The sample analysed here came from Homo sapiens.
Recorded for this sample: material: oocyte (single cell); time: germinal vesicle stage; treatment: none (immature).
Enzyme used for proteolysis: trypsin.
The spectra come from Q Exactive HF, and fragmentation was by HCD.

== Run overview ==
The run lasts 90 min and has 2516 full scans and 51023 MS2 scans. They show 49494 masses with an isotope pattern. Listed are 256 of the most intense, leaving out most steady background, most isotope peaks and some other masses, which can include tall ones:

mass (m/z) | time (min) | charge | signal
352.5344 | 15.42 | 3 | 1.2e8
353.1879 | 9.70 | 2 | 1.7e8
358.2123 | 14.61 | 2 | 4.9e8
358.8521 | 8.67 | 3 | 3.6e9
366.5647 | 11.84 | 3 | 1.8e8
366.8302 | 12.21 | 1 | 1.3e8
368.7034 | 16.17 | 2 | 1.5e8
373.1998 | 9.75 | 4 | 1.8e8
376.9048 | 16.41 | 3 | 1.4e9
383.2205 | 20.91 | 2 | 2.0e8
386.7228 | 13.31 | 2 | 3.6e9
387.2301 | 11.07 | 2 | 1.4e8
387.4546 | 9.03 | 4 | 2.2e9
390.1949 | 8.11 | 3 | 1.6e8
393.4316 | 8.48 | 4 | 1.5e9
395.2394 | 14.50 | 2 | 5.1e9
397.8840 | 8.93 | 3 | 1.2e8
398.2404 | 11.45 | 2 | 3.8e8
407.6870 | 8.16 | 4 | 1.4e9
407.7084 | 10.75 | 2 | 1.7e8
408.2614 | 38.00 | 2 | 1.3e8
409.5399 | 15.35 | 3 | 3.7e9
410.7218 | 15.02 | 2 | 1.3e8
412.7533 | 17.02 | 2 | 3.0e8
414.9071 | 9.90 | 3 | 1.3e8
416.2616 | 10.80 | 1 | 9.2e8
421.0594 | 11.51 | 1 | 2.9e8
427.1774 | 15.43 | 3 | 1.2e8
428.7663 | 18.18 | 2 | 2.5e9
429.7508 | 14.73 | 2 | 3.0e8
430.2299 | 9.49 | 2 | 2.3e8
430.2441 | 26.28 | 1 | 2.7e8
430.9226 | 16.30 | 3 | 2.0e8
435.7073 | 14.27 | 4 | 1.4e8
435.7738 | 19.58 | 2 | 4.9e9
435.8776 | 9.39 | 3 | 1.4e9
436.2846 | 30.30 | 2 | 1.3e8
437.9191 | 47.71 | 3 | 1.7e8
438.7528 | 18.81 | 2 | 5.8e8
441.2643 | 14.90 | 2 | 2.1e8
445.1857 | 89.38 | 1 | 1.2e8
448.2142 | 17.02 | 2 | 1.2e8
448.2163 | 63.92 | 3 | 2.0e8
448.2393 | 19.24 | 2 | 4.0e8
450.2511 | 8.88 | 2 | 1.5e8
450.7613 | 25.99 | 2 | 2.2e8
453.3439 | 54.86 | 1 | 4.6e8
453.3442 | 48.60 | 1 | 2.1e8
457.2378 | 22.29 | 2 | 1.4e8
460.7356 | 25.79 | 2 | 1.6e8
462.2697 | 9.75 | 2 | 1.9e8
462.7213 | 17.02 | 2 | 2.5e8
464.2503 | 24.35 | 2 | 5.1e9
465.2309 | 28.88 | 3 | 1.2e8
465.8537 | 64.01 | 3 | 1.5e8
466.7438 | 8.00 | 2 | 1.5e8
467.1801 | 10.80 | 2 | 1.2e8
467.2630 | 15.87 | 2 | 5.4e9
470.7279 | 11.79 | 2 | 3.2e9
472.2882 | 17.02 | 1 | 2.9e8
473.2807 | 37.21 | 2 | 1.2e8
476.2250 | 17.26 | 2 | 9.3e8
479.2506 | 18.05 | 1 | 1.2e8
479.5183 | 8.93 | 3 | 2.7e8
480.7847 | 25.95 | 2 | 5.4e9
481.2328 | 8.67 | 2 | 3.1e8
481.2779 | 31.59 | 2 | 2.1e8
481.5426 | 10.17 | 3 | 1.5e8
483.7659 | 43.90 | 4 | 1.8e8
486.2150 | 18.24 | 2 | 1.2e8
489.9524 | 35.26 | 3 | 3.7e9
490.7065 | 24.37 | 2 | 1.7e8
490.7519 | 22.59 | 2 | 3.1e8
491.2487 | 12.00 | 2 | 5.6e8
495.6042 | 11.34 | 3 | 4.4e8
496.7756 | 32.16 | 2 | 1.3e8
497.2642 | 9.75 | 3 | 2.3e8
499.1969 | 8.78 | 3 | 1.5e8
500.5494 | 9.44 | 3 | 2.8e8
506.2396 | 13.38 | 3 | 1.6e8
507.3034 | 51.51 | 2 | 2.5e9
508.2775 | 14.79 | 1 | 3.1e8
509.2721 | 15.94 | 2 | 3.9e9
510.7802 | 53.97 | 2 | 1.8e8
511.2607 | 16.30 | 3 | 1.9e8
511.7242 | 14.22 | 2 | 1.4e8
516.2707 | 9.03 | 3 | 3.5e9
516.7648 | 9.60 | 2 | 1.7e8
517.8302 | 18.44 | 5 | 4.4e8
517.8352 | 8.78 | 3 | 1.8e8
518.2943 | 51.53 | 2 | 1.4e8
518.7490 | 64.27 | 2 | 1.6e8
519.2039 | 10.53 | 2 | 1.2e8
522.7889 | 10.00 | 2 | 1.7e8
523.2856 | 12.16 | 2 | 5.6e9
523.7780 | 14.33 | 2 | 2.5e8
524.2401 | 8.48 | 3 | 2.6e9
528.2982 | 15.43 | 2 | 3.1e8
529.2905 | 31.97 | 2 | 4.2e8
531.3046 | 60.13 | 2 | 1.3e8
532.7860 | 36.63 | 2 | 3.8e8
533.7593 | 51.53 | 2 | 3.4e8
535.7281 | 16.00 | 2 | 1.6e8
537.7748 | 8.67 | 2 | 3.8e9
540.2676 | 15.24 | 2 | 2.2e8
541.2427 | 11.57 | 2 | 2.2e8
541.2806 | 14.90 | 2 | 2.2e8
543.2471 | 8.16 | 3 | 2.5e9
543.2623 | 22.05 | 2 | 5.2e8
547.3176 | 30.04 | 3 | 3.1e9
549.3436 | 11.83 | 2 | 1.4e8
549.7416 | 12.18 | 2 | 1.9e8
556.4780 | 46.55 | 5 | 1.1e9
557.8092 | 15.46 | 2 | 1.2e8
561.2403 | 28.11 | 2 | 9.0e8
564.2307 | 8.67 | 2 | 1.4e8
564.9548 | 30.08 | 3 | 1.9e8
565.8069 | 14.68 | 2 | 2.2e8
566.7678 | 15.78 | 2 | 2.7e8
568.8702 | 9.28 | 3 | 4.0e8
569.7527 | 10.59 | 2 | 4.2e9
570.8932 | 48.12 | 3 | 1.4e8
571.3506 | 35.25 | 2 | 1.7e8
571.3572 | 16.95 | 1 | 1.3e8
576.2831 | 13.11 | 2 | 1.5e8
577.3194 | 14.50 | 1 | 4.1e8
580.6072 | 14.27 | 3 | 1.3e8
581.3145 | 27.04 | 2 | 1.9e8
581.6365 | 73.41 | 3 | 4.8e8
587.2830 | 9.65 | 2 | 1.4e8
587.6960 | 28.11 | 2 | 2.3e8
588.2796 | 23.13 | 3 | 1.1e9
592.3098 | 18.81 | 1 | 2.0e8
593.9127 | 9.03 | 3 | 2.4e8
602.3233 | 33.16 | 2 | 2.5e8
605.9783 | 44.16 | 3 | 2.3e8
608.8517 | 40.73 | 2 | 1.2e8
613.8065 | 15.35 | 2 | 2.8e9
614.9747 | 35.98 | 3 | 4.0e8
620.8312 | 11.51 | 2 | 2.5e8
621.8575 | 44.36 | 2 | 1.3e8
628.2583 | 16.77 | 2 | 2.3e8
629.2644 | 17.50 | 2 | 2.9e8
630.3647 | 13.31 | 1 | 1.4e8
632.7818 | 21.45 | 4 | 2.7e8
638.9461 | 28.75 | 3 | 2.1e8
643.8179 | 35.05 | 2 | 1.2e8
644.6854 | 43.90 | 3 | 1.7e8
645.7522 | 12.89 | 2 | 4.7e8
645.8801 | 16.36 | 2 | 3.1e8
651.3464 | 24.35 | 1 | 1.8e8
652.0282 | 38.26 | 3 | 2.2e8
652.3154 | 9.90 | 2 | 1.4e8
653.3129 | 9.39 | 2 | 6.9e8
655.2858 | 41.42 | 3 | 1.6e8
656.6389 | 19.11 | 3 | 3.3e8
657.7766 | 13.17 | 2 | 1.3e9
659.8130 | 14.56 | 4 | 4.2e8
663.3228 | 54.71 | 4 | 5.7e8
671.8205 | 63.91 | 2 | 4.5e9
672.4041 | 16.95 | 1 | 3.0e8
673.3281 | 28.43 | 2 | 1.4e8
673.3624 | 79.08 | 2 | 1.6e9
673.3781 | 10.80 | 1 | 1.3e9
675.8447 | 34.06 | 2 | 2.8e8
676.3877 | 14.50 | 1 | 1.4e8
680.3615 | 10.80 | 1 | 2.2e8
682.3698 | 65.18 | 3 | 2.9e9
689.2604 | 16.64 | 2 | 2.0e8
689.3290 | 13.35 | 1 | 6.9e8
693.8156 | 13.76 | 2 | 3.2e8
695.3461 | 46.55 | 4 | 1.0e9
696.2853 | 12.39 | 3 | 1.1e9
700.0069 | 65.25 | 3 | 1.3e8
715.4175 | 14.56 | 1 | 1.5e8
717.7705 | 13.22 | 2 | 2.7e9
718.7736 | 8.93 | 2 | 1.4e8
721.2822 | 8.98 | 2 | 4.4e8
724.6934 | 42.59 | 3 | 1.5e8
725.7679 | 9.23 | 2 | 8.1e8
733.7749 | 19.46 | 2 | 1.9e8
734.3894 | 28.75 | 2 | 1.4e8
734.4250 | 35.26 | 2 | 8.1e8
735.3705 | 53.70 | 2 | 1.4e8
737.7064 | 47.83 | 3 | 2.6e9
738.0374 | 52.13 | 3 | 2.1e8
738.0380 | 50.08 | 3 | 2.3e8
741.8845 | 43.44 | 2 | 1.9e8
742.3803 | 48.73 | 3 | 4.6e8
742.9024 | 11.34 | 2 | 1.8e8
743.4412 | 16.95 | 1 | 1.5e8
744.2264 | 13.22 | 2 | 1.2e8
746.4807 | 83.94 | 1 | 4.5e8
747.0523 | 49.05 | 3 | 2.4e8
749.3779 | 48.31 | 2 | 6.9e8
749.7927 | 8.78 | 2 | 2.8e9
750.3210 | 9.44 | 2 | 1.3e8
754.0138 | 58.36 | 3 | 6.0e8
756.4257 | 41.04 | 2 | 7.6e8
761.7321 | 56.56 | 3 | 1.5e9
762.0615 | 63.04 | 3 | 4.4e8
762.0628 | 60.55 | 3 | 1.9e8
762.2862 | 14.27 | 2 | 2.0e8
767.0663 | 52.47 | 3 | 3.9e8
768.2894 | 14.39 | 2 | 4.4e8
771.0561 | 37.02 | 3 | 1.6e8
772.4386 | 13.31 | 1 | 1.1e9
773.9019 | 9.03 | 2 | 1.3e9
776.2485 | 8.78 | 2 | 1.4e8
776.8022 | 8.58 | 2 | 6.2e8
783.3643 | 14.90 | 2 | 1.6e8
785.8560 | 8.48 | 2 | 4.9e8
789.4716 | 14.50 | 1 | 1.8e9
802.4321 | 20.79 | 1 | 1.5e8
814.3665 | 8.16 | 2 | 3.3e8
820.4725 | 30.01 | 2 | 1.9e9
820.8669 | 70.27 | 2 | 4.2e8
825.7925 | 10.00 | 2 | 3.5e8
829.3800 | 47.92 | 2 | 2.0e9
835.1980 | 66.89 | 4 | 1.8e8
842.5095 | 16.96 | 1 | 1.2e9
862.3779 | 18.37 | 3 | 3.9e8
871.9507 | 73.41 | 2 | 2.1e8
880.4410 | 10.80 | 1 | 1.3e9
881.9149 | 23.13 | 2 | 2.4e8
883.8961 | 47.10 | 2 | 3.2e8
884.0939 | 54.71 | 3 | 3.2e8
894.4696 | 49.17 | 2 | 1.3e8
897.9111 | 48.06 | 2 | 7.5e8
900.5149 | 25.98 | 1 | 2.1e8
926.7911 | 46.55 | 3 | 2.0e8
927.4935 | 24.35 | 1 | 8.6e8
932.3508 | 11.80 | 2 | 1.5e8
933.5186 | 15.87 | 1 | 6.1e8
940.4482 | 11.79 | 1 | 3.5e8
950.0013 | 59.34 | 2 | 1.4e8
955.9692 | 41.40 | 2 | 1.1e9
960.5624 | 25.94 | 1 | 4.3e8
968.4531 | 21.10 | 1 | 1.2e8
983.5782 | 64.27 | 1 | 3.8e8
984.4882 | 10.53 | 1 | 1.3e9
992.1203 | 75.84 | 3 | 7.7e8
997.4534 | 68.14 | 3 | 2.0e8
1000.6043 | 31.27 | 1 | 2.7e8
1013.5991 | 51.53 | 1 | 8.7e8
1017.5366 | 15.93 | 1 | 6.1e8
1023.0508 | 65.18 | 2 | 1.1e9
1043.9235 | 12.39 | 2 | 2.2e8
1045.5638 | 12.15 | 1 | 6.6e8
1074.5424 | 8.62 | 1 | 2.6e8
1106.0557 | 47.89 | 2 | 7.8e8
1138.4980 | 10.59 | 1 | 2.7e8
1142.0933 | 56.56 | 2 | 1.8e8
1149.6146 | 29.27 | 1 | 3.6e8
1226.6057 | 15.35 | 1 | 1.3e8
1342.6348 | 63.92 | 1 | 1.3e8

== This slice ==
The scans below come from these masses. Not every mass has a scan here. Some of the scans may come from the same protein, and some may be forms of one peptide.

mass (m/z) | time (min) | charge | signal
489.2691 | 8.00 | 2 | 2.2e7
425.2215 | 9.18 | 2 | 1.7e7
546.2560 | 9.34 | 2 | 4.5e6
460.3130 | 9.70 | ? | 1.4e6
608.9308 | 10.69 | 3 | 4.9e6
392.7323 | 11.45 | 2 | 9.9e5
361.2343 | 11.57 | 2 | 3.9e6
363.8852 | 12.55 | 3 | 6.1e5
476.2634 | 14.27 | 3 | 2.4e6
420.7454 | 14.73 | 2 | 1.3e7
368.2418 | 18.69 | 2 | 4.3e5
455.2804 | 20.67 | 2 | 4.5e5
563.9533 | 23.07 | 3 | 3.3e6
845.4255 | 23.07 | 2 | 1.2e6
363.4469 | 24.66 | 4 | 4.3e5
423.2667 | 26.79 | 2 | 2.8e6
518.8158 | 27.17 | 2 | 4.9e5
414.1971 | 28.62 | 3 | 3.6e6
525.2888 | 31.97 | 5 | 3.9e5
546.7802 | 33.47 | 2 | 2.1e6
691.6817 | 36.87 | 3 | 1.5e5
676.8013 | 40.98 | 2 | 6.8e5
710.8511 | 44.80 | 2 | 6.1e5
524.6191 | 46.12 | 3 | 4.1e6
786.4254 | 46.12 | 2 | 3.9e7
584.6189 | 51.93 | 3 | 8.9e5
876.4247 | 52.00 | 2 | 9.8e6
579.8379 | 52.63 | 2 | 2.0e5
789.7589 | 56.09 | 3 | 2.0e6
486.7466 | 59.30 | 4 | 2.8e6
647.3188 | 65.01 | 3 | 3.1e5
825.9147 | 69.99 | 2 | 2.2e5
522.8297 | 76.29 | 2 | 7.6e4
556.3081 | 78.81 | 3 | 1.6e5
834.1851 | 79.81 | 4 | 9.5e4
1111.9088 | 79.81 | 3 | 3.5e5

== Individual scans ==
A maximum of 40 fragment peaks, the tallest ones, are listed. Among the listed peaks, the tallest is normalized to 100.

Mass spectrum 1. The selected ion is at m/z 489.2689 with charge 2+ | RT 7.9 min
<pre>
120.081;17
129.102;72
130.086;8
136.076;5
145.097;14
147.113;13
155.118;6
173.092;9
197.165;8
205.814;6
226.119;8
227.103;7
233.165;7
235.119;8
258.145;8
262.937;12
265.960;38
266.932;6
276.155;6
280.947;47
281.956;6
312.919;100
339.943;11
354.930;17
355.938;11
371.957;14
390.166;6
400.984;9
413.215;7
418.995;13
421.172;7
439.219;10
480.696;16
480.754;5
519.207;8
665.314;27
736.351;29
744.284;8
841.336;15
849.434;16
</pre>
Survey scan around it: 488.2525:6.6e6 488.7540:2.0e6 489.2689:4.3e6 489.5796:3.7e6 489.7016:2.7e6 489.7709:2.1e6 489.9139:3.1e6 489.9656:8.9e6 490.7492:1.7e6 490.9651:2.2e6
Interpretation: KLAPEYEK (confidence 99%)
Protein: Protein disulfide-isomerase A4 (PDIA4, P13667)
Identified fragments:
129.10,y1-H2O+
130.09,y1-NH3+
136.08,imm. Y
147.11,y1+
258.15,y2-H2O+
276.16,y2+
390.17,int PEY
439.22,y3+
480.75,precursor-NH3++
519.21,int PEYE
665.31,y5+
736.35,y6+
849.43,y7+

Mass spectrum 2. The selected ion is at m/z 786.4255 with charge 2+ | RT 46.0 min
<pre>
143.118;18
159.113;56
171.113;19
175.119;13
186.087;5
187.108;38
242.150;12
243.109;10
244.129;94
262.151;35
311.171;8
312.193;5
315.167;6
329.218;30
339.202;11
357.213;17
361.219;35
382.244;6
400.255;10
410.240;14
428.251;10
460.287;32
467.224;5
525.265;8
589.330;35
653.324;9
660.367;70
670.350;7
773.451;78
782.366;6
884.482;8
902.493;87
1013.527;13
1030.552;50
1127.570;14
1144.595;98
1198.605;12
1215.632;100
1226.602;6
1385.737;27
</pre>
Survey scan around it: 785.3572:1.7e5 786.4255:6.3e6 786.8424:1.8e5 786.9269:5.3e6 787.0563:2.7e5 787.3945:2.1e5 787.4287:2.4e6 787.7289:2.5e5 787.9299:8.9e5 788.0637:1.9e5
Interpretation: SVGLANQELAEVVSR (confidence 99%)
Protein: Arginase-2, mitochondrial (ARG2, P78540)
Identified fragments:
143.12,int GL-CO
159.11,a2+
171.11,int GL
175.12,y1+
186.09,int AN
187.11,b2+
242.15,int GLA
243.11,int NQ
244.13,b3+
262.15,y2+
329.22,a4+
339.20,b4-H2O+
357.21,b4+
361.22,y3+
400.26,a5+
410.24,b5-H2O+
428.25,b5+
460.29,y4+
525.27,b6-NH3+
589.33,y5+
653.32,b7-NH3+
660.37,y6+
670.35,b7+
773.45,y7+
782.37,b8-NH3+
884.48,y8-H2O+
902.49,y8+
1013.53,y9-NH3+
1030.55,y9+
1127.57,y10-NH3+
1144.60,y10+
1198.61,y11-NH3+
1215.63,y11+
1385.74,y13+

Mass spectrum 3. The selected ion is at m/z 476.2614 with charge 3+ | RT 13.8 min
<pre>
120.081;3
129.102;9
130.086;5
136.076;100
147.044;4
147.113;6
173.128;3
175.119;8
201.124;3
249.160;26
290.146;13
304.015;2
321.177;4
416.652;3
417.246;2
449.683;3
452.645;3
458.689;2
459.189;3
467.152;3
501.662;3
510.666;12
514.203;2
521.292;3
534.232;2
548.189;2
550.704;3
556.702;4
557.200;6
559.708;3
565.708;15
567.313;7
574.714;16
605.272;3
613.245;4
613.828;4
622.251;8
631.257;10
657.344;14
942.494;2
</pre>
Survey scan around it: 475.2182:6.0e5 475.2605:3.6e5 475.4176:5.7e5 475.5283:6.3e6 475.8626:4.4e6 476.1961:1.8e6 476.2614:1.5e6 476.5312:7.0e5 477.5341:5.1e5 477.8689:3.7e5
Interpretation: LSQRPAVEELER (confidence 90%)
Protein: Phosphatase and actin regulator 3 (PHACTR3, Q96KR7)
Identified fragments:
173.13,a2+
175.12,y1+
201.12,b2+
417.25,y3+
613.83,y10++
657.34,y11++
942.49,y8+

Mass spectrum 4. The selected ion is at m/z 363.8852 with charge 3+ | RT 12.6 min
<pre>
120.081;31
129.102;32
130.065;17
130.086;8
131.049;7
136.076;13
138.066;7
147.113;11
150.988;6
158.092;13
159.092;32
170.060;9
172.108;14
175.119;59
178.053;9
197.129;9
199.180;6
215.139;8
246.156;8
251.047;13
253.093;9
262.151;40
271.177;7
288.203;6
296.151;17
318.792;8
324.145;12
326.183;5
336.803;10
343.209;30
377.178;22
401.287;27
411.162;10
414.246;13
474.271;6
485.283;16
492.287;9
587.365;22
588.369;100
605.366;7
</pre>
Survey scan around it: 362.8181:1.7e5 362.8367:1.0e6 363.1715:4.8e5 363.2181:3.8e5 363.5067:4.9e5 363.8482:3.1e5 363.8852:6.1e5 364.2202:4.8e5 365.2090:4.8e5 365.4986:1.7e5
Interpretation: KLYSIAAPAR (confidence 99%)
Protein: Lysophosphatidylserine lipase ABHD12 (ABHD12, Q8N2K0)
Identified fragments:
136.08,imm. Y
158.09,y1-NH3+
172.11,y3++
175.12,y1+
246.16,y2+
326.18,y3-NH3+
343.21,y3+
414.25,y4+
474.27,b4-H2O+
485.28,y5+
492.29,b4+
605.37,b5+

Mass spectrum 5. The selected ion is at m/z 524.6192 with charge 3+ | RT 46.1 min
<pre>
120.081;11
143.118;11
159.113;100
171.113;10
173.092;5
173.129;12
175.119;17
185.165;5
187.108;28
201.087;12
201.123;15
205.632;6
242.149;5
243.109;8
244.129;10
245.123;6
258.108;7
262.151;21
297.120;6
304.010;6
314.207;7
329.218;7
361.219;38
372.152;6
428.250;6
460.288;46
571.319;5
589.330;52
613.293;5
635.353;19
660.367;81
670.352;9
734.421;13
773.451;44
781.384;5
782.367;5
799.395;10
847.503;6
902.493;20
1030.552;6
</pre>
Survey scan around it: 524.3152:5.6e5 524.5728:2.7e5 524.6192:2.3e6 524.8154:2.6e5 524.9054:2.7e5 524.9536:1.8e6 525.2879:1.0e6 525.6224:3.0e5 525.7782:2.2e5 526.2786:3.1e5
Same neutral mass as scan 2, in a different charge state and at about the same time. Recurring here: that scan's y2+, y3+, y4+, y5+, y6+, y7+, y8+ and y9+.
Interpretation: SVGLANQELAEVVSR (confidence 99%)
Protein: Arginase-2, mitochondrial (ARG2, P78540)
Identified fragments:
143.12,int GL-CO
159.11,a2+
171.11,int GL
173.09,int AE-CO
175.12,y1+
187.11,b2+
201.09,int AE
242.15,int GLA
243.11,int NQ
244.13,b3+
245.12,y2-NH3+
258.11,int QE
262.15,y2+
361.22,y3+
372.15,int NQE
428.25,b5+
460.29,y4+
571.32,y5-H2O+
589.33,y5+
660.37,y6+
670.35,b7+
773.45,y7+
781.38,b8-H2O+
782.37,b8-NH3+
799.40,b8+
902.49,y8+
1030.55,y9+

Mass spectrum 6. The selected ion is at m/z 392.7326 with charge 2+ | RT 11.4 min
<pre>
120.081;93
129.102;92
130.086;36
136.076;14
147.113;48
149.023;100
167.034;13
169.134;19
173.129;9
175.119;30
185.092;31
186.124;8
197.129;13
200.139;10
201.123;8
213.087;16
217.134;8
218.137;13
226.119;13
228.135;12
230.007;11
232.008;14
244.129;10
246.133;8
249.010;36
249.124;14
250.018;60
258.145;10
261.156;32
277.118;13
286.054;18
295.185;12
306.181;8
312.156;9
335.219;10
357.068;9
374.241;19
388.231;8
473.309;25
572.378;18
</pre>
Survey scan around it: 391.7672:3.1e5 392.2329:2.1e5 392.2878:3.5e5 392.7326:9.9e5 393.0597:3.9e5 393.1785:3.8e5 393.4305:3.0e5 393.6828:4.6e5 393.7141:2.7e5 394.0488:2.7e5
Interpretation: DPVVINK (confidence 99%)
Protein: ATP-dependent RNA helicase DHX58 (DHX58, Q96C10)
Identified fragments:
129.10,y1-H2O+
130.09,y1-NH3+
147.11,y1+
185.09,a2+
213.09,b2+
244.13,y2-NH3+
261.16,y2+
312.16,b3+
335.22,y6++
374.24,y3+
473.31,y4+
572.38,y5+

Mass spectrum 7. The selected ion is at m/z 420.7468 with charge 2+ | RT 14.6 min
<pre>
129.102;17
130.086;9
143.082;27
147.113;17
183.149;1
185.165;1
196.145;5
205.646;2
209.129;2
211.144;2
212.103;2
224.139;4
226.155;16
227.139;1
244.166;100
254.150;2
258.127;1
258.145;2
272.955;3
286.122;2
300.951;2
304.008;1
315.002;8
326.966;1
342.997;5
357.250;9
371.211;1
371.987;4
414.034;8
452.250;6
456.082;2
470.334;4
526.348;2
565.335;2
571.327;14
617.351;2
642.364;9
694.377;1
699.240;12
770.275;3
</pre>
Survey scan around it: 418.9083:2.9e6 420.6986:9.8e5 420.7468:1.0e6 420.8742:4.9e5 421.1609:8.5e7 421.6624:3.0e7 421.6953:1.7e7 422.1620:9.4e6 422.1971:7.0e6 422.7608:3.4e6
Interpretation: KPLPEEK (confidence 90%)
Protein: Protein piccolo (PCLO, Q9Y6V0)
Identified fragments:
129.10,y1-H2O+
130.09,y1-NH3+
147.11,y1+
209.13,b2-NH3+
226.16,b2+
258.15,y2-H2O+
565.34,b5+
694.38,b6+

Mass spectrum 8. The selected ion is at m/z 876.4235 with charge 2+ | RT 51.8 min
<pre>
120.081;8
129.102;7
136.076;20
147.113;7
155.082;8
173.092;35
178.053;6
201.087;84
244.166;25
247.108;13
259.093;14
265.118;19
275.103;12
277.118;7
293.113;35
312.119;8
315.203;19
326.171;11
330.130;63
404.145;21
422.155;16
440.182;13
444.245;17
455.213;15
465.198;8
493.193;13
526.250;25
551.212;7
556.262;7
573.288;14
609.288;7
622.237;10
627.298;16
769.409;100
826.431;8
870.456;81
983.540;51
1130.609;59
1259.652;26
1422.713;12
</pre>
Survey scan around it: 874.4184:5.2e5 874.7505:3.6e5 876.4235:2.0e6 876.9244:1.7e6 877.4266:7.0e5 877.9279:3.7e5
Interpretation: AEEYEFLTPVEEAPK (confidence 99%)
Protein: Rho GDP-dissociation inhibitor 1 (ARHGDIA, P52565)
Identified fragments:
120.08,imm. F
129.10,y1-H2O+
136.08,imm. Y
147.11,y1+
173.09,a2+
201.09,b2+
244.17,y2+
259.09,int EE
265.12,int EY-CO
275.10,int EY-H2O
277.12,int EF
293.11,int EY
312.12,b3-H2O+
315.20,y3+
326.17,int PVE
330.13,b3+
404.15,int EEY-H2O
422.16,int EEY
440.18,int YEF
444.25,y4+
455.21,int PVEE
465.20,a4+
493.19,b4+
526.25,int PVEEA
556.26,y5-NH3+
573.29,y5+
622.24,b5+
769.41,y7+
870.46,y8+
983.54,y9+
1130.61,y10+
1259.65,y11+
1422.71,y12+

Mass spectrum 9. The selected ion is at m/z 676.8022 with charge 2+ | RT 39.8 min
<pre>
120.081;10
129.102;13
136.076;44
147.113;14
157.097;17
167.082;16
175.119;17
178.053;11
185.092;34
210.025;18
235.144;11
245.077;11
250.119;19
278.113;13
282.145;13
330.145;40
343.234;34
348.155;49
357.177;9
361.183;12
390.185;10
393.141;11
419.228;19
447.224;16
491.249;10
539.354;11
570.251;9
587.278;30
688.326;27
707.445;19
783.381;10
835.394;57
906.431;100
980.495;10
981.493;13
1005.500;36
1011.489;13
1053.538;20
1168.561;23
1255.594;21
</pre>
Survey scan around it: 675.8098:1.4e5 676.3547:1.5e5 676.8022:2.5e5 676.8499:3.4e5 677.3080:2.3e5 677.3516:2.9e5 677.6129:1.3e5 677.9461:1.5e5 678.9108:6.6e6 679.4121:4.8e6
Interpretation: NYDIQYFSM(+15.99)R (confidence 90%)
Protein: Arginase-2, mitochondrial (ARG2, P78540)
Identified fragments:
120.08,imm. F
136.08,imm. Y
175.12,y1+
250.12,a2+
278.11,b2+
393.14,b3+
783.38,y6-CH4SO+
1011.49,y8-CH4SO+

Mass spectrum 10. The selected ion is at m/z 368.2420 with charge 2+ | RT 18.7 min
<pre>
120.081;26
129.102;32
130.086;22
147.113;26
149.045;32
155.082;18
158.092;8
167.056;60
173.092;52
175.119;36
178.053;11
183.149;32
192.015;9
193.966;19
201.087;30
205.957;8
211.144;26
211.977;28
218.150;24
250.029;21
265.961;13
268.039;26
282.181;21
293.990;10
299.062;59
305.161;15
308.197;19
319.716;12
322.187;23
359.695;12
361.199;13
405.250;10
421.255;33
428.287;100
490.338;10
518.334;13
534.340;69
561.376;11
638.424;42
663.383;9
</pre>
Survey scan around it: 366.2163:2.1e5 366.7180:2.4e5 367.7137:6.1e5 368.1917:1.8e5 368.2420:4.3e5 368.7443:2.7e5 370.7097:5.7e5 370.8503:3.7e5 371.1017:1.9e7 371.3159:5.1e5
Interpretation: PPIPLAK (confidence 98%)
Protein: Protein disulfide-isomerase A4 (PDIA4, P13667)
Identified fragments:
129.10,y1-H2O+
130.09,y1-NH3+
147.11,y1+
218.15,y2+
282.18,int PLA
308.20,b3+
319.72,y6++
405.25,b4+
428.29,y4+
490.34,a5+
518.33,b5+
638.42,y6+

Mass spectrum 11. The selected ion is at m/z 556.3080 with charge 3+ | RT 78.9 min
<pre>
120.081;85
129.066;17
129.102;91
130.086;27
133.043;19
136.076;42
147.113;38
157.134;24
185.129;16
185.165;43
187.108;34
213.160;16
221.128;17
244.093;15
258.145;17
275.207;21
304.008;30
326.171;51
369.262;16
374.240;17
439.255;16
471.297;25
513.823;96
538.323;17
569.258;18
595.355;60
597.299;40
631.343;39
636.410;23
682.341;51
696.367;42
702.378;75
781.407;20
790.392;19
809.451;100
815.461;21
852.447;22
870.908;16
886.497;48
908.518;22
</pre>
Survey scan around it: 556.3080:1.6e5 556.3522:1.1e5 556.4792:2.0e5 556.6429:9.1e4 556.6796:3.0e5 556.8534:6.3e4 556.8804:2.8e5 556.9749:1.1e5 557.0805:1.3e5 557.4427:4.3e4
Interpretation: AGDPLDLVALAEQVQK (confidence 99%)
Protein: Uncharacterized protein C1orf50 (C1orf50, Q9BV19)
Identified fragments:
129.07,b2+
129.10,y1-H2O+
130.09,y1-NH3+
147.11,y1+
244.09,b3+
258.15,y2-NH3+
326.17,int DPL
374.24,y3+
439.26,int PLDL
538.32,int PLDLV
569.26,b6+
631.34,y5+
682.34,b7+
702.38,y6+
781.41,b8+
815.46,y7+
852.45,b9+
886.50,y8+
Likely co-fragmented peptide: LVRPEVDVMC(+57.02)TAFHDNEETFLKK [z=5] - b2+ 213.16, y2+ 275.21, b3+ 369.26, b5+ 595.36, y5+ 636.41, b7+ 809.45, b8+ 908.52

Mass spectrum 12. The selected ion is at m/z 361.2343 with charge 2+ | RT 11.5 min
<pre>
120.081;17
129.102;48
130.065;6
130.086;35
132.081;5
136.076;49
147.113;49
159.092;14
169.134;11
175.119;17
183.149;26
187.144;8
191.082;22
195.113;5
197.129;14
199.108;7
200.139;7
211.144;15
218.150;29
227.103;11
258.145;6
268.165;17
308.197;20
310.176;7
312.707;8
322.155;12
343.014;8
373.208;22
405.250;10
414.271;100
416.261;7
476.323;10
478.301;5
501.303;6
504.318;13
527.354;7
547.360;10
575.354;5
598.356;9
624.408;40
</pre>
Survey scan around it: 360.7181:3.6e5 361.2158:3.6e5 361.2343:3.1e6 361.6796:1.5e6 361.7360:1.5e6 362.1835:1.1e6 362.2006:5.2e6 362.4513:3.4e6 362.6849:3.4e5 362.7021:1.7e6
Interpretation: PPIPVAK (confidence 99%)
Protein: Protein disulfide-isomerase A4 (PDIA4, P13667) (or a close relative)
Identified fragments:
129.10,y1-H2O+
130.09,y1-NH3+
147.11,y1+
169.13,int PV-CO
183.15,int PI-CO
195.11,b2+
197.13,int PV
200.14,y2-H2O+
211.14,int PI
218.15,y2+
268.17,int PVA
308.20,b3+
312.71,y6++
405.25,b4+
414.27,y4+
476.32,a5+
478.30,int PIPVA
504.32,b5+
527.35,y5+
547.36,a6+
575.35,b6+
624.41,y6+

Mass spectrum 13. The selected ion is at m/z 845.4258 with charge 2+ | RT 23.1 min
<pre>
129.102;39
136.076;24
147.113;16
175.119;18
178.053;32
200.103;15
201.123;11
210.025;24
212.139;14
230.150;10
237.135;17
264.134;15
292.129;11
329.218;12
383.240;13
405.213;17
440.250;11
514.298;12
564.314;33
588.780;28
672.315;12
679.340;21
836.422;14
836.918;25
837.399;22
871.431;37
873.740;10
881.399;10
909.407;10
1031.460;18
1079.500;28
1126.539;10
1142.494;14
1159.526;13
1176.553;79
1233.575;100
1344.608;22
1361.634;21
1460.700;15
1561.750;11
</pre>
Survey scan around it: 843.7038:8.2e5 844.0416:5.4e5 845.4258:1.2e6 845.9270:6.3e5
Interpretation: KTVQGPPTSDDIFER (confidence 99%)
Protein: Ornithine aminotransferase, mitochondrial (OAT, P04181)
Identified fragments:
175.12,y1+
201.12,int TV
212.14,b2-H2O+
230.15,b2+
329.22,b3+
440.25,b4-NH3+
514.30,b5+
564.31,y4+
588.78,y10++
672.32,y12-H2O++
679.34,y5+
836.42,precursor-H2O++
836.92,precursor-NH3++
881.40,y7+
1079.50,y9+
1126.54,b11+
1159.53,y10-NH3+
1176.55,y10+
1233.58,y11+
1344.61,y12-NH3+
1361.63,y12+
1460.70,y13+
1561.75,y14+

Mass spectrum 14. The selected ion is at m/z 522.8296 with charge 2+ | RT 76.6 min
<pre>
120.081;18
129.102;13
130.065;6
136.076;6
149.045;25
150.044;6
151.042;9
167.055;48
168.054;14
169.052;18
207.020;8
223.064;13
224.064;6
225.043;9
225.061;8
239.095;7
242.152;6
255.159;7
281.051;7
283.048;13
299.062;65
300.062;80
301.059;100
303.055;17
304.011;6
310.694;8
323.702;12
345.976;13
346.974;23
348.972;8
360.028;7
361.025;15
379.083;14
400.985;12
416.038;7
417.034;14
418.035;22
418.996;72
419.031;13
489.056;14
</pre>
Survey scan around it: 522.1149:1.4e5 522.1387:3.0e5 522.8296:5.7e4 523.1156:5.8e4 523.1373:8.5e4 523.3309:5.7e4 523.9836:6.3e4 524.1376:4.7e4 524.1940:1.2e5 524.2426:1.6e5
Interpretation: no confident match

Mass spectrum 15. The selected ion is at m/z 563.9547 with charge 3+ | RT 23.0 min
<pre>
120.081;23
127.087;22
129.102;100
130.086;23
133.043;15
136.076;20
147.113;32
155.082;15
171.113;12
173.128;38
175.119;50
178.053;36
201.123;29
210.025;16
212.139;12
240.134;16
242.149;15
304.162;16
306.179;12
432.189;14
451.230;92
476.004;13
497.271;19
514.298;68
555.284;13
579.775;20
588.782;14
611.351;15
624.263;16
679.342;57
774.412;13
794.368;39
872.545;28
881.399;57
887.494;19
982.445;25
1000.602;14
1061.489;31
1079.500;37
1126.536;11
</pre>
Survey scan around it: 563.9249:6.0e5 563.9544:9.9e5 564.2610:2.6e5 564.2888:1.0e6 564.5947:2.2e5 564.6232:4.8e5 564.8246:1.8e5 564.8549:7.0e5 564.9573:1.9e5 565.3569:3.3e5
Same neutral mass as scan 13, at another charge and at about the same time. The peaks in common include that scan's b5+, b11+, y1+, y5+, y7+, y9+ and y10++.
Interpretation: KTVQGPPTSDDIFER (confidence 99%)
Protein: Ornithine aminotransferase, mitochondrial (OAT, P04181)
Identified fragments:
120.08,imm. F
127.09,int GP-CO
155.08,int GP
173.13,int TV-CO
175.12,y1+
201.12,int TV
212.14,b2-H2O+
304.16,y2+
306.18,b6++
451.23,y3+
497.27,b5-NH3+
514.30,b5+
579.78,y10-H2O++
588.78,y10++
611.35,b6+
679.34,y5+
794.37,y6+
881.40,y7+
982.45,y8+
1061.49,y9-H2O+
1079.50,y9+
1126.54,b11+

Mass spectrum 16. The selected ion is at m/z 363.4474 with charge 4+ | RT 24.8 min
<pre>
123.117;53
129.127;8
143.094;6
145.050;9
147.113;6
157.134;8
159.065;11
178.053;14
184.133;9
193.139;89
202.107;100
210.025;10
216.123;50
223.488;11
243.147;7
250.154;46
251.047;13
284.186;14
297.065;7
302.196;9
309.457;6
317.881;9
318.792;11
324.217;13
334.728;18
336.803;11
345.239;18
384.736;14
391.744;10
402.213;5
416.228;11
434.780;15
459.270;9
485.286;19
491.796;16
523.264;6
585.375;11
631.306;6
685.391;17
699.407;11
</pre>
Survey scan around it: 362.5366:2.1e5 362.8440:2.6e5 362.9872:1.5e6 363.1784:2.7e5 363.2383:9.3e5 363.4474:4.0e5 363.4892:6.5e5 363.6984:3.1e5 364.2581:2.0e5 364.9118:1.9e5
Interpretation: no reliable match

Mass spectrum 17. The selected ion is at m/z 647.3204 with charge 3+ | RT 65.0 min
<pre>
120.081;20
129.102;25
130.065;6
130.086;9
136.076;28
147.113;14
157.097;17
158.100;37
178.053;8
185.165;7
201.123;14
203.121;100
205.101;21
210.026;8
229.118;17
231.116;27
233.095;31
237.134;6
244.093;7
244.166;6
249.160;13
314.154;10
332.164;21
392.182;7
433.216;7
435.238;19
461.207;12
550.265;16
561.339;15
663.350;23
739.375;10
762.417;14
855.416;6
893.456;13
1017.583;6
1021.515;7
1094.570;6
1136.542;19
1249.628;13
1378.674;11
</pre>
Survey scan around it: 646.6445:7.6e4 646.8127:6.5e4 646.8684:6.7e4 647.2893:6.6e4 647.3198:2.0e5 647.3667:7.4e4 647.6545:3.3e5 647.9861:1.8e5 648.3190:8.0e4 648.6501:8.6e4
Interpretation: MVTMVEIDQMVIDGCKK (confidence 99%)
Protein: Spermine synthase (SMS, P52788)
Identified fragments:
129.10,y1-H2O+
130.09,y1-NH3+
147.11,y1+
201.12,int VT
203.12,a2+
205.10,int TM-CO
229.12,int VE
231.12,b2+
233.10,int TM
244.09,int DQ
314.15,b3-H2O+
332.16,b3+
435.24,y4+
461.21,int TMVE
550.27,y5+
663.35,y6+
739.38,y13++
762.42,y7+
855.42,y15++
893.46,y8+
1021.52,y9+
1136.54,y10+
1249.63,y11+
1378.67,y12+

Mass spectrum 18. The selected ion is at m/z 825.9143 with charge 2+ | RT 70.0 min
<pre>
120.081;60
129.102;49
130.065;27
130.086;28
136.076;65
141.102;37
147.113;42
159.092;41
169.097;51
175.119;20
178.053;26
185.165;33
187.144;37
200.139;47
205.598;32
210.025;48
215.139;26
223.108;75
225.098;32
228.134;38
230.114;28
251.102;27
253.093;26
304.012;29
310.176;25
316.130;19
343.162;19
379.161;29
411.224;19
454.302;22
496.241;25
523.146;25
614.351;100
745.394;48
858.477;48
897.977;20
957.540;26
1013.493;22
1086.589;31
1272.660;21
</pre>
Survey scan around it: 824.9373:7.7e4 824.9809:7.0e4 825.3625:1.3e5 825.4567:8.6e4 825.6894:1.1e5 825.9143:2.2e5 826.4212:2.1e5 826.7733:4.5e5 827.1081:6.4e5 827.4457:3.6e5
Interpretation: SYQWEVIMPALEGK (confidence 99%)
Protein: ATP-dependent RNA helicase DHX58 (DHX58, Q96C10)
Identified fragments:
129.10,y1-H2O+
130.09,y1-NH3+
136.08,imm. Y
141.10,int PA-CO
147.11,y1+
159.09,imm. W
169.10,int PA
223.11,a2+
251.10,b2+
316.13,int WE
379.16,b3+
411.22,int PALE
614.35,y6+
745.39,y7+
858.48,y8+
957.54,y9+
1086.59,y10+
1272.66,y11+

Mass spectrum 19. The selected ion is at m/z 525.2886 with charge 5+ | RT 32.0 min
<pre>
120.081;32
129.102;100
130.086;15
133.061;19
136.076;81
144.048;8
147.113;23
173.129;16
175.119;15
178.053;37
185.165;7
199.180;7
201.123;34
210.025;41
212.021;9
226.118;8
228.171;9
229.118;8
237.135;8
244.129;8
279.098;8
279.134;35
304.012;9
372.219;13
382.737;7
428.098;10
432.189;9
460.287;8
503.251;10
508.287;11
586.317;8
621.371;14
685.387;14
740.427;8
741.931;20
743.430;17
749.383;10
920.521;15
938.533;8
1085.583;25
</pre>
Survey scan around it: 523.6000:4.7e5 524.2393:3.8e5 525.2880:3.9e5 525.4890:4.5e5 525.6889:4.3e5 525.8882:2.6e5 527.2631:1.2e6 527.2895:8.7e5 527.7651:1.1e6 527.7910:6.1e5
Interpretation: VKETQYYDILGVKPSASPEEIKK (confidence 90%)
Protein: DnaJ homolog subfamily A member 4 (DNAJA4, Q8WW22)
Identified fragments:
129.10,y1-H2O+
130.09,y1-NH3+
136.08,imm. Y
147.11,y1+
228.17,b2+
372.22,y6++
586.32,b5+
685.39,y13++
741.93,y14++
743.43,y6+
749.38,b6+
1085.58,y10+

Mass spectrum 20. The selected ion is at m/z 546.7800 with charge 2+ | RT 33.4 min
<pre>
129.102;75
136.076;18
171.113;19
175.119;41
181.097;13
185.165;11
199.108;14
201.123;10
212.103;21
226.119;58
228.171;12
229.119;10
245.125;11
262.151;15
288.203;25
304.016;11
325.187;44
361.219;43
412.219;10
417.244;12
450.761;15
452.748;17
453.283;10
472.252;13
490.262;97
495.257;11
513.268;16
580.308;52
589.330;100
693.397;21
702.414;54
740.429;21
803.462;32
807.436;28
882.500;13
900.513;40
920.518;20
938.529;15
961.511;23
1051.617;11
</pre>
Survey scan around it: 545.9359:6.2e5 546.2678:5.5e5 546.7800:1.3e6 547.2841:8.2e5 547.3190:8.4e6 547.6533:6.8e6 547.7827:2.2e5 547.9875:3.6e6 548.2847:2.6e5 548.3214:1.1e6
Interpretation: MGPNIYELR (confidence 99%)
Protein: Protein NipSnap homolog 1 (NIPSNAP1, Q9BPW8)
Identified fragments:
136.08,imm. Y
175.12,y1+
288.20,y2+
325.19,int PNI
417.24,y3+
452.75,y7++
472.25,y8-H2O++
580.31,y4+
693.40,y5+
807.44,y6+
961.51,y8+
Likely co-fragmented peptide: KVPQVSTPTLVEVSR [z=3] - b2+ 228.17, y2+ 262.15, y3+ 361.22, b4+ 453.28, y4+ 490.26, y5+ 589.33, y6+ 702.41, b7+ 740.43, y7+ 803.46, y8+ 900.51, b9+ 938.53, b10+ 1051.62

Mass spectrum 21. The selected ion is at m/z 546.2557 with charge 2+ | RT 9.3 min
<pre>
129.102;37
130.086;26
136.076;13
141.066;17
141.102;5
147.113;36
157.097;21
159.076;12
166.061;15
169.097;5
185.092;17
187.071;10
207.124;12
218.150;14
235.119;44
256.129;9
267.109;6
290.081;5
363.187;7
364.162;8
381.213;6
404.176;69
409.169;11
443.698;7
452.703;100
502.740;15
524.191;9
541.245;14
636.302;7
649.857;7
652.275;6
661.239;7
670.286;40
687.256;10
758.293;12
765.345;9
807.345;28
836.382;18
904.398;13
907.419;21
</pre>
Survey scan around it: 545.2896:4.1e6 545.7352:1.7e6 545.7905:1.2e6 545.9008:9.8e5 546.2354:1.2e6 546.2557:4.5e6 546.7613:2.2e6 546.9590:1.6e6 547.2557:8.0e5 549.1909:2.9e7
Interpretation: SPAAEC(+57.02)LSEK (confidence 99%)
Protein: Heat shock protein 75 kDa, mitochondrial (TRAP1, Q12931)
Identified fragments:
129.10,y1-H2O+
130.09,y1-NH3+
147.11,y1+
157.10,a2+
185.09,b2+
256.13,b3+
363.19,y3+
502.74,y9++
636.30,y5+
765.35,y6+
836.38,y7+
907.42,y8+

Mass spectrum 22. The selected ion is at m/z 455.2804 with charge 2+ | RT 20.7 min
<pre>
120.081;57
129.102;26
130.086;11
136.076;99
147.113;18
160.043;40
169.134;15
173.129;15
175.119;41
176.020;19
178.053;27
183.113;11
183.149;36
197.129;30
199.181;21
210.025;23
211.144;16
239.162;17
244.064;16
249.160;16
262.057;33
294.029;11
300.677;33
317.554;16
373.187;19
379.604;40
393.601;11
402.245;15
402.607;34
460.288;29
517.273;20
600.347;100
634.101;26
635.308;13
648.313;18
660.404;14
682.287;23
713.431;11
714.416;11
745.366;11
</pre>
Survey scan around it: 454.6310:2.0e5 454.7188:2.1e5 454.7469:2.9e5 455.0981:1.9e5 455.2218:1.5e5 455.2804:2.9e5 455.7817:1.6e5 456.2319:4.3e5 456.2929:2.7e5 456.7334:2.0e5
Interpretation: VPIPQVTR (confidence 90%)
Protein: Ribosome-recycling factor, mitochondrial (MRRF, Q96E11)
Identified fragments:
169.13,a2+
175.12,y1+
197.13,b2+
300.68,y5++
600.35,y5+
713.43,y6+
Likely co-fragmented peptide: YPMDLGGR [z=2] - y4+ 402.25, y5+ 517.27, y6+ 648.31, y7+ 745.37

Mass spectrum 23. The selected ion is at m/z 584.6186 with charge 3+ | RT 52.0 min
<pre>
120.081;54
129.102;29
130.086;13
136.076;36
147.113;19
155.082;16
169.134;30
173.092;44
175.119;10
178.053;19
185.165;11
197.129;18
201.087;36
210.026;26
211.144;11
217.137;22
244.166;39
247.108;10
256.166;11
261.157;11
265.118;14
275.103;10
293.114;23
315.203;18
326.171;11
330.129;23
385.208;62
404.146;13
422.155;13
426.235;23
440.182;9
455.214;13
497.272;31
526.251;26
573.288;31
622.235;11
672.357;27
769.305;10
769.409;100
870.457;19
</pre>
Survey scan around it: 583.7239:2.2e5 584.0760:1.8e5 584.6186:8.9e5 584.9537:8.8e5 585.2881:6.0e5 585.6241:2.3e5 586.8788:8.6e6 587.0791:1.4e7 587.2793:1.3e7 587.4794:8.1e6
Same neutral mass as scan 8, at another charge and at about the same time. Recurring here: scan 8's b3+, b5+, y1+, y2+, y3+, y5+, y7+ and y8+.
Interpretation: AEEYEFLTPVEEAPK (confidence 99%)
Protein: Rho GDP-dissociation inhibitor 1 (ARHGDIA, P52565)
Identified fragments:
120.08,imm. F
129.10,y1-H2O+
130.09,y1-NH3+
136.08,imm. Y
147.11,y1+
169.13,int PV-CO
173.09,a2+
197.13,int PV
201.09,b2+
244.17,y2+
265.12,int EY-CO
275.10,int EY-H2O
293.11,int EY
315.20,y3+
326.17,int PVE
330.13,b3+
385.21,y7++
404.15,int EEY-H2O
422.16,int EEY
426.24,y4-H2O+
440.18,int YEF
455.21,int PVEE
526.25,int PVEEA
573.29,y5+
622.24,b5+
672.36,y6+
769.31,b6+
769.41,y7+
870.46,y8+

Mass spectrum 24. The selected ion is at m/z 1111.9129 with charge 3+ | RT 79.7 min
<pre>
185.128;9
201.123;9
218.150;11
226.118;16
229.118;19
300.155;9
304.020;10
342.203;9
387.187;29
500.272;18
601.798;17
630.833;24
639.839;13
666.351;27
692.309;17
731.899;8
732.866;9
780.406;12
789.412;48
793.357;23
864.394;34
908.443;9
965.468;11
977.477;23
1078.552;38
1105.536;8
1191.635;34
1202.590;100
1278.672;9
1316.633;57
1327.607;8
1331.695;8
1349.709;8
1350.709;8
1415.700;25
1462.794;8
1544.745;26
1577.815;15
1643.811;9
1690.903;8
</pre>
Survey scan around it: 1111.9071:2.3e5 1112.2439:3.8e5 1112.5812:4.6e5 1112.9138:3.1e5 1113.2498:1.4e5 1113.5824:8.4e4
Interpretation: IAEEIHNTGLLSALDLVEVNPQLATSEEEAK (confidence 99%)
Protein: Arginase-2, mitochondrial (ARG2, P78540)
Identified fragments:
185.13,b2+
201.12,y2-NH3+
218.15,y2+
226.12,int PQ
229.12,int LD
300.16,int ALD
342.20,int LDL
387.19,int SALD
601.80,y11++
630.83,b12-H2O++
639.84,b12++
666.35,b13-H2O++
692.31,y6+
731.90,b14++
780.41,b15-H2O++
789.41,b15++
793.36,y7+
864.39,y8+
908.44,b8+
965.47,b9+
977.48,y9+
1078.55,b10+
1105.54,y10+
1191.64,b11+
1202.59,y11+
1278.67,b12+
1316.63,y12+
1331.70,b13-H2O+
1349.71,b13+
1350.71,b13+ isotope
1415.70,y13+
1462.79,b14+
1544.75,y14+
1577.82,b15+
1643.81,y15+
1690.90,b16+

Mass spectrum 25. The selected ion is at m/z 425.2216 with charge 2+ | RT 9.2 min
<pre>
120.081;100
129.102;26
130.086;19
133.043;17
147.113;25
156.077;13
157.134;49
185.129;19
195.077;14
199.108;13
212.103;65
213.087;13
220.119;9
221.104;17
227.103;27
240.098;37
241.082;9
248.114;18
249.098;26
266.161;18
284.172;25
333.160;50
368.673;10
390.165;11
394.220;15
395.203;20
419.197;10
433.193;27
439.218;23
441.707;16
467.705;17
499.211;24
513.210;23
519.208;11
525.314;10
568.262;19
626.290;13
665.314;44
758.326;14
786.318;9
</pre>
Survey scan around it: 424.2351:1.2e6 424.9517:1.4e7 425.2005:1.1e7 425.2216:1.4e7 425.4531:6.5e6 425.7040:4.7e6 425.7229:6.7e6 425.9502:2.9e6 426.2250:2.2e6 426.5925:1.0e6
Relative to scan 1, the neutral mass is about 128.09 Da lighter. Shared peaks include scan 1's y1+, y3+ and y5+.
Interpretation: LAPEYEK (confidence 99%)
Protein: Protein disulfide-isomerase A4 (PDIA4, P13667)
Identified fragments:
129.10,y1-H2O+
130.09,y1-NH3+
147.11,y1+
157.13,a2+
185.13,b2+
333.16,y5++
390.17,int PEY
439.22,y3+
519.21,int PEYE
568.26,y4+
665.31,y5+

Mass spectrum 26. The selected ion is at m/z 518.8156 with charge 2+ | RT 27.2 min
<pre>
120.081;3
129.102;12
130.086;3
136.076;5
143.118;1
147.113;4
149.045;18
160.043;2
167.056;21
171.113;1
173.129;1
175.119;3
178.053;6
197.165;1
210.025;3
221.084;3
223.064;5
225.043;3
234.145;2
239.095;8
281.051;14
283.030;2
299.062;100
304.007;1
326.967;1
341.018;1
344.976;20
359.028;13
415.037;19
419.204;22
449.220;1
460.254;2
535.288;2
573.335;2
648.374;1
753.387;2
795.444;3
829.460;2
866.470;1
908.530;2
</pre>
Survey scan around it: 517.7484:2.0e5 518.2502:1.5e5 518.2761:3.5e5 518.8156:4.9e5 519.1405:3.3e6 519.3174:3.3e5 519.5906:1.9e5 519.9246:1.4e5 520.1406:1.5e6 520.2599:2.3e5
Interpretation: KLFIGMISK (confidence 90%)
Protein: CUGBP Elav-like family member 1 (CELF1, Q92879)
Identified fragments:
120.08,imm. F
129.10,y1-H2O+
130.09,y1-NH3+
147.11,y1+
234.15,y2+
535.29,y5+
648.37,y6+
795.44,y7+
908.53,y8+

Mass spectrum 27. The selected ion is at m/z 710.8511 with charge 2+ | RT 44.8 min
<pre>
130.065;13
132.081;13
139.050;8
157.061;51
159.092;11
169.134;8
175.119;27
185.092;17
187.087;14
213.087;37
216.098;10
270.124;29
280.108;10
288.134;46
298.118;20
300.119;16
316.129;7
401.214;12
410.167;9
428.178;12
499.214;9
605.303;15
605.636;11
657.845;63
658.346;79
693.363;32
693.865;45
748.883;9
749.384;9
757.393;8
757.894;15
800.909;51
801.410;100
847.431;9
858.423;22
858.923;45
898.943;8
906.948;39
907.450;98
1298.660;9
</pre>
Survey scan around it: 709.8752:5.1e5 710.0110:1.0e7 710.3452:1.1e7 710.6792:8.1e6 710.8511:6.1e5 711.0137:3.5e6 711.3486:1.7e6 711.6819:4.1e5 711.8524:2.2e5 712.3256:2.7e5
Interpretation: WTVTTLSGDMGPR (confidence 60%)
Protein: ATP-dependent RNA helicase DHX58 (DHX58, Q96C10), if the peptide is right
Identified fragments:
159.09,imm. W
175.12,y1+
270.12,b2-H2O+
288.13,b2+

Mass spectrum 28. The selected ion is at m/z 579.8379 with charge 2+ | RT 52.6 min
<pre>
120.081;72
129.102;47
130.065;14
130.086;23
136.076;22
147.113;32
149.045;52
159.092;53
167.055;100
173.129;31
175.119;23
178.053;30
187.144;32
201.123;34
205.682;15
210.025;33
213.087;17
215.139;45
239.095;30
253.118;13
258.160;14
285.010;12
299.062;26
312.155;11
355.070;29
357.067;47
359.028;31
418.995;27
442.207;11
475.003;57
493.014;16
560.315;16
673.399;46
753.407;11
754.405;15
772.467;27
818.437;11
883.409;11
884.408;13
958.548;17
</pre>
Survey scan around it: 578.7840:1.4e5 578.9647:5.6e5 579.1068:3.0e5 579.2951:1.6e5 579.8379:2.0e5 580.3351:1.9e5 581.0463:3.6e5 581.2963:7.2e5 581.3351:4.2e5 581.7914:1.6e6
Interpretation: SLWVINSALR (confidence 99%)
Protein: Phosphatidylinositol 4,5-bisphosphate 3-kinase catalytic subunit alpha isoform (PIK3CA, P42336)
Identified fragments:
159.09,imm. W
173.13,a2+
175.12,y1+
201.12,b2+
560.32,y5+
673.40,y6+
772.47,y7+
958.55,y8+

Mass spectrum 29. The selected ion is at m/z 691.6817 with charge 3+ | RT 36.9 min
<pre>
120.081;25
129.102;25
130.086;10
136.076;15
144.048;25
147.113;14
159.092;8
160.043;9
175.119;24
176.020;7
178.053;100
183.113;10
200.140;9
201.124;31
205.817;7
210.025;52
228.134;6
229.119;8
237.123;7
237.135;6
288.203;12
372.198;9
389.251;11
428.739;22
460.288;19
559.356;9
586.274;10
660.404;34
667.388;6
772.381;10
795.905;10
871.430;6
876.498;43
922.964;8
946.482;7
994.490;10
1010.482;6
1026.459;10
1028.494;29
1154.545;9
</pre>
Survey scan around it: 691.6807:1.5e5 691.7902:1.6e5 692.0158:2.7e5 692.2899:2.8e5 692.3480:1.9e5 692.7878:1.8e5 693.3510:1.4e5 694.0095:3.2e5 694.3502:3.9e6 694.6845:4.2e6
Interpretation: EVTSLFNKDDEQHLLER (confidence 90%)
Protein: Testis development-related protein (TDRP, Q86YL5)
Identified fragments:
120.08,imm. F
175.12,y1+
201.12,a2+
229.12,b2+
667.39,y5+
772.38,y12++
922.96,y15++
1154.55,y9+

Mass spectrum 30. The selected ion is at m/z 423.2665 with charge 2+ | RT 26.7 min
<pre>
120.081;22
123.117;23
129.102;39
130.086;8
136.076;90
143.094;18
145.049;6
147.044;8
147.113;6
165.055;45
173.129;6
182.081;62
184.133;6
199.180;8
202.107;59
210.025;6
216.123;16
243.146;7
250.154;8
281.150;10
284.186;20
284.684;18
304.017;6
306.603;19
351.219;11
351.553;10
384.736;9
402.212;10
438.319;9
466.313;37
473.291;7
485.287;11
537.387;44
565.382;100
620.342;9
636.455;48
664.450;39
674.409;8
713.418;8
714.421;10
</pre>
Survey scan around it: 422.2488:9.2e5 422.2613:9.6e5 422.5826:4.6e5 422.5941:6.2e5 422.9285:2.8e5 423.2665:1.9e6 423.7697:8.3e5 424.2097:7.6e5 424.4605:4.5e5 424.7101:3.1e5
Interpretation: KWSLIAK (confidence 65%) or KWSLLAK (confidence 5%)
The sequence fits with Ile and with Leu.
Protein: Adenylate kinase isoenzyme 5 (AK5, Q9Y6K8) (or a close relative), if the peptide is right
Identified fragments, taking the likeliest candidate:
129.10,y1-H2O+
130.09,y1-NH3+
147.11,y1+
402.21,b3+

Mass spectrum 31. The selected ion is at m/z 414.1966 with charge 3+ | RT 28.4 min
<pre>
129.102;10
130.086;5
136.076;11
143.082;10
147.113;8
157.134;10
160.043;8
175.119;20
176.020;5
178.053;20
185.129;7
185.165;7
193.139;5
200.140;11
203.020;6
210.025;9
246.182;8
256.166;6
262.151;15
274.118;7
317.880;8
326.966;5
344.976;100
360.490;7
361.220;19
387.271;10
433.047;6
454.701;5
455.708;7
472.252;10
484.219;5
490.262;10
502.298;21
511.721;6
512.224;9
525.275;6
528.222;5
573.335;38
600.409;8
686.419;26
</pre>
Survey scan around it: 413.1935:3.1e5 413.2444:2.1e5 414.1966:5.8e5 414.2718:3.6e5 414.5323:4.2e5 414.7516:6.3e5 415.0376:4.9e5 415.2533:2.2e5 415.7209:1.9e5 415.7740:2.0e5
Interpretation: unknown
Some peaks fit a peptide that may have been co-isolated: AALADVLR [z=2] - b2+ 143.08, y1+ 175.12, b3+ 256.17, y3+ 387.27, y4+ 502.30, y5+ 573.34, y6+ 686.42

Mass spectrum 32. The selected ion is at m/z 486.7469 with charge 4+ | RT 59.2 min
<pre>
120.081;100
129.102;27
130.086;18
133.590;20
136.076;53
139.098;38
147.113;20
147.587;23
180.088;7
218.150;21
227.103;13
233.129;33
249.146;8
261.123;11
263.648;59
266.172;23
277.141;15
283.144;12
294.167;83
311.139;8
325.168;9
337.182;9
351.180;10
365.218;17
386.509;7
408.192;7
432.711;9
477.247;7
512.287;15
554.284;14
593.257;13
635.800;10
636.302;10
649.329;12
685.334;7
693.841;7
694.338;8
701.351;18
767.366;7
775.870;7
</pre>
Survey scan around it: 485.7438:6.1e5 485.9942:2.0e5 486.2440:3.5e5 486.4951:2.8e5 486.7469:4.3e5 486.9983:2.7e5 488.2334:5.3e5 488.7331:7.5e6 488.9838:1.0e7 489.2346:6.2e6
Interpretation: EAGRPLEMAVSEPEASAAK as its M+1 isotope (confidence 60%) or PEVNTLTAENKLWDDAK (confidence 10%)
More than one peptide fits the precursor and some of the fragments.
Protein: Isoform 3 of Zinc finger protein 37 homolog (ZFP37, Q9Y6Q3-3), if the peptide is right
Identified fragments, taking the likeliest candidate:
129.10,y1-H2O+
130.09,y1-NH3+
147.11,y1+
218.15,y2+
337.18,y7++
635.80,b12++
636.30,b12++ isotope
775.87,b15-NH3++

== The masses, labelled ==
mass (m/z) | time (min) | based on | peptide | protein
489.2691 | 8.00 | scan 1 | KLAPEYEK | PDIA4
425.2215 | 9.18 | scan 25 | LAPEYEK | PDIA4
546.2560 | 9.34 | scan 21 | SPAAEC(+57.02)LSEK | TRAP1
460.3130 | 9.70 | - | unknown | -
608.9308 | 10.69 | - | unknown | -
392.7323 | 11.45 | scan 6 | DPVVINK | DHX58
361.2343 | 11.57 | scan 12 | PPIPVAK | PDIA4 (or a close relative)
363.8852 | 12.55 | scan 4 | KLYSIAAPAR | ABHD12
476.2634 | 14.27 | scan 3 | LSQRPAVEELER | PHACTR3
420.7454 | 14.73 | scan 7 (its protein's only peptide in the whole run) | KPLPEEK | PCLO (rests on one peptide)
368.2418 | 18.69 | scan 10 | PPIPLAK | PDIA4
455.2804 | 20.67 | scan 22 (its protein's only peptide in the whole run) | VPIPQVTR | MRRF (rests on one peptide)
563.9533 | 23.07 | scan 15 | KTVQGPPTSDDIFER | OAT
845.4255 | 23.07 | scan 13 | KTVQGPPTSDDIFER | OAT
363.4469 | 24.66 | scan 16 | unknown | -
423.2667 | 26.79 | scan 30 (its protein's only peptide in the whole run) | KWSLIAK (uncertain) | AK5 (or a close relative), if the peptide is right (rests on one peptide)
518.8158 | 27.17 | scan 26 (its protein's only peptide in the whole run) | KLFIGMISK | CELF1 (rests on one peptide)
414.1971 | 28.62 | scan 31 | unknown | -
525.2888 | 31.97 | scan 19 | VKETQYYDILGVKPSASPEEIKK | DNAJA4
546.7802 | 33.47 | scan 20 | MGPNIYELR | NIPSNAP1
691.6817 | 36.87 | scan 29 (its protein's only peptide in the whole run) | EVTSLFNKDDEQHLLER | TDRP (rests on one peptide)
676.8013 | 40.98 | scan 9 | NYDIQYFSM(+15.99)R | ARG2
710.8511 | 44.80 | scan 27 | WTVTTLSGDMGPR (uncertain) | DHX58, if the peptide is right
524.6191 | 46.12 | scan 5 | SVGLANQELAEVVSR | ARG2
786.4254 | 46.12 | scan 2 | SVGLANQELAEVVSR | ARG2
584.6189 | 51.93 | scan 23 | AEEYEFLTPVEEAPK | ARHGDIA
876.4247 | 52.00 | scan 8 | AEEYEFLTPVEEAPK | ARHGDIA
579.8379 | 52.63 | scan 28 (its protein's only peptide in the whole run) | SLWVINSALR | PIK3CA (rests on one peptide)
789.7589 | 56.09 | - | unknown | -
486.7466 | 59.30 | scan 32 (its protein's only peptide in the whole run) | EAGRPLEMAVSEPEASAAK as its M+1 isotope (uncertain) | ZFP37, if the peptide is right (rests on one peptide)
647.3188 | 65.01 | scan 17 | MVTMVEIDQMVIDGCKK | SMS
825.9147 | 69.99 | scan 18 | SYQWEVIMPALEGK | DHX58
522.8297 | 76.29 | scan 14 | unknown | -
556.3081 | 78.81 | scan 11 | AGDPLDLVALAEQVQK | C1orf50
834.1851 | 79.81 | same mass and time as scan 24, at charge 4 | IAEEIHNTGLLSALDLVEVNPQLATSEEEAK | ARG2
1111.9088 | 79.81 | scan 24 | IAEEIHNTGLLSALDLVEVNPQLATSEEEAK | ARG2

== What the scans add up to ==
- Scans 1, 10, 12 and 25: 4 peptides of Protein disulfide-isomerase A4 (PDIA4, P13667). These scans cover residues 113-119, 211-218 and 228-234 of its 645 residues. 1 of the peptides could also come from a close relative.
- Scans 2, 5, 9 and 24: 3 peptides of Arginase-2, mitochondrial (ARG2, P78540). These scans cover residues 91-105, 211-220 and 279-309 of its 354 residues.
- Scans 6 and 18: 2 peptides of ATP-dependent RNA helicase DHX58 (DHX58, Q96C10). These scans cover residues 5-18 and 593-599 of its 678 residues. Scan 27 may belong here too.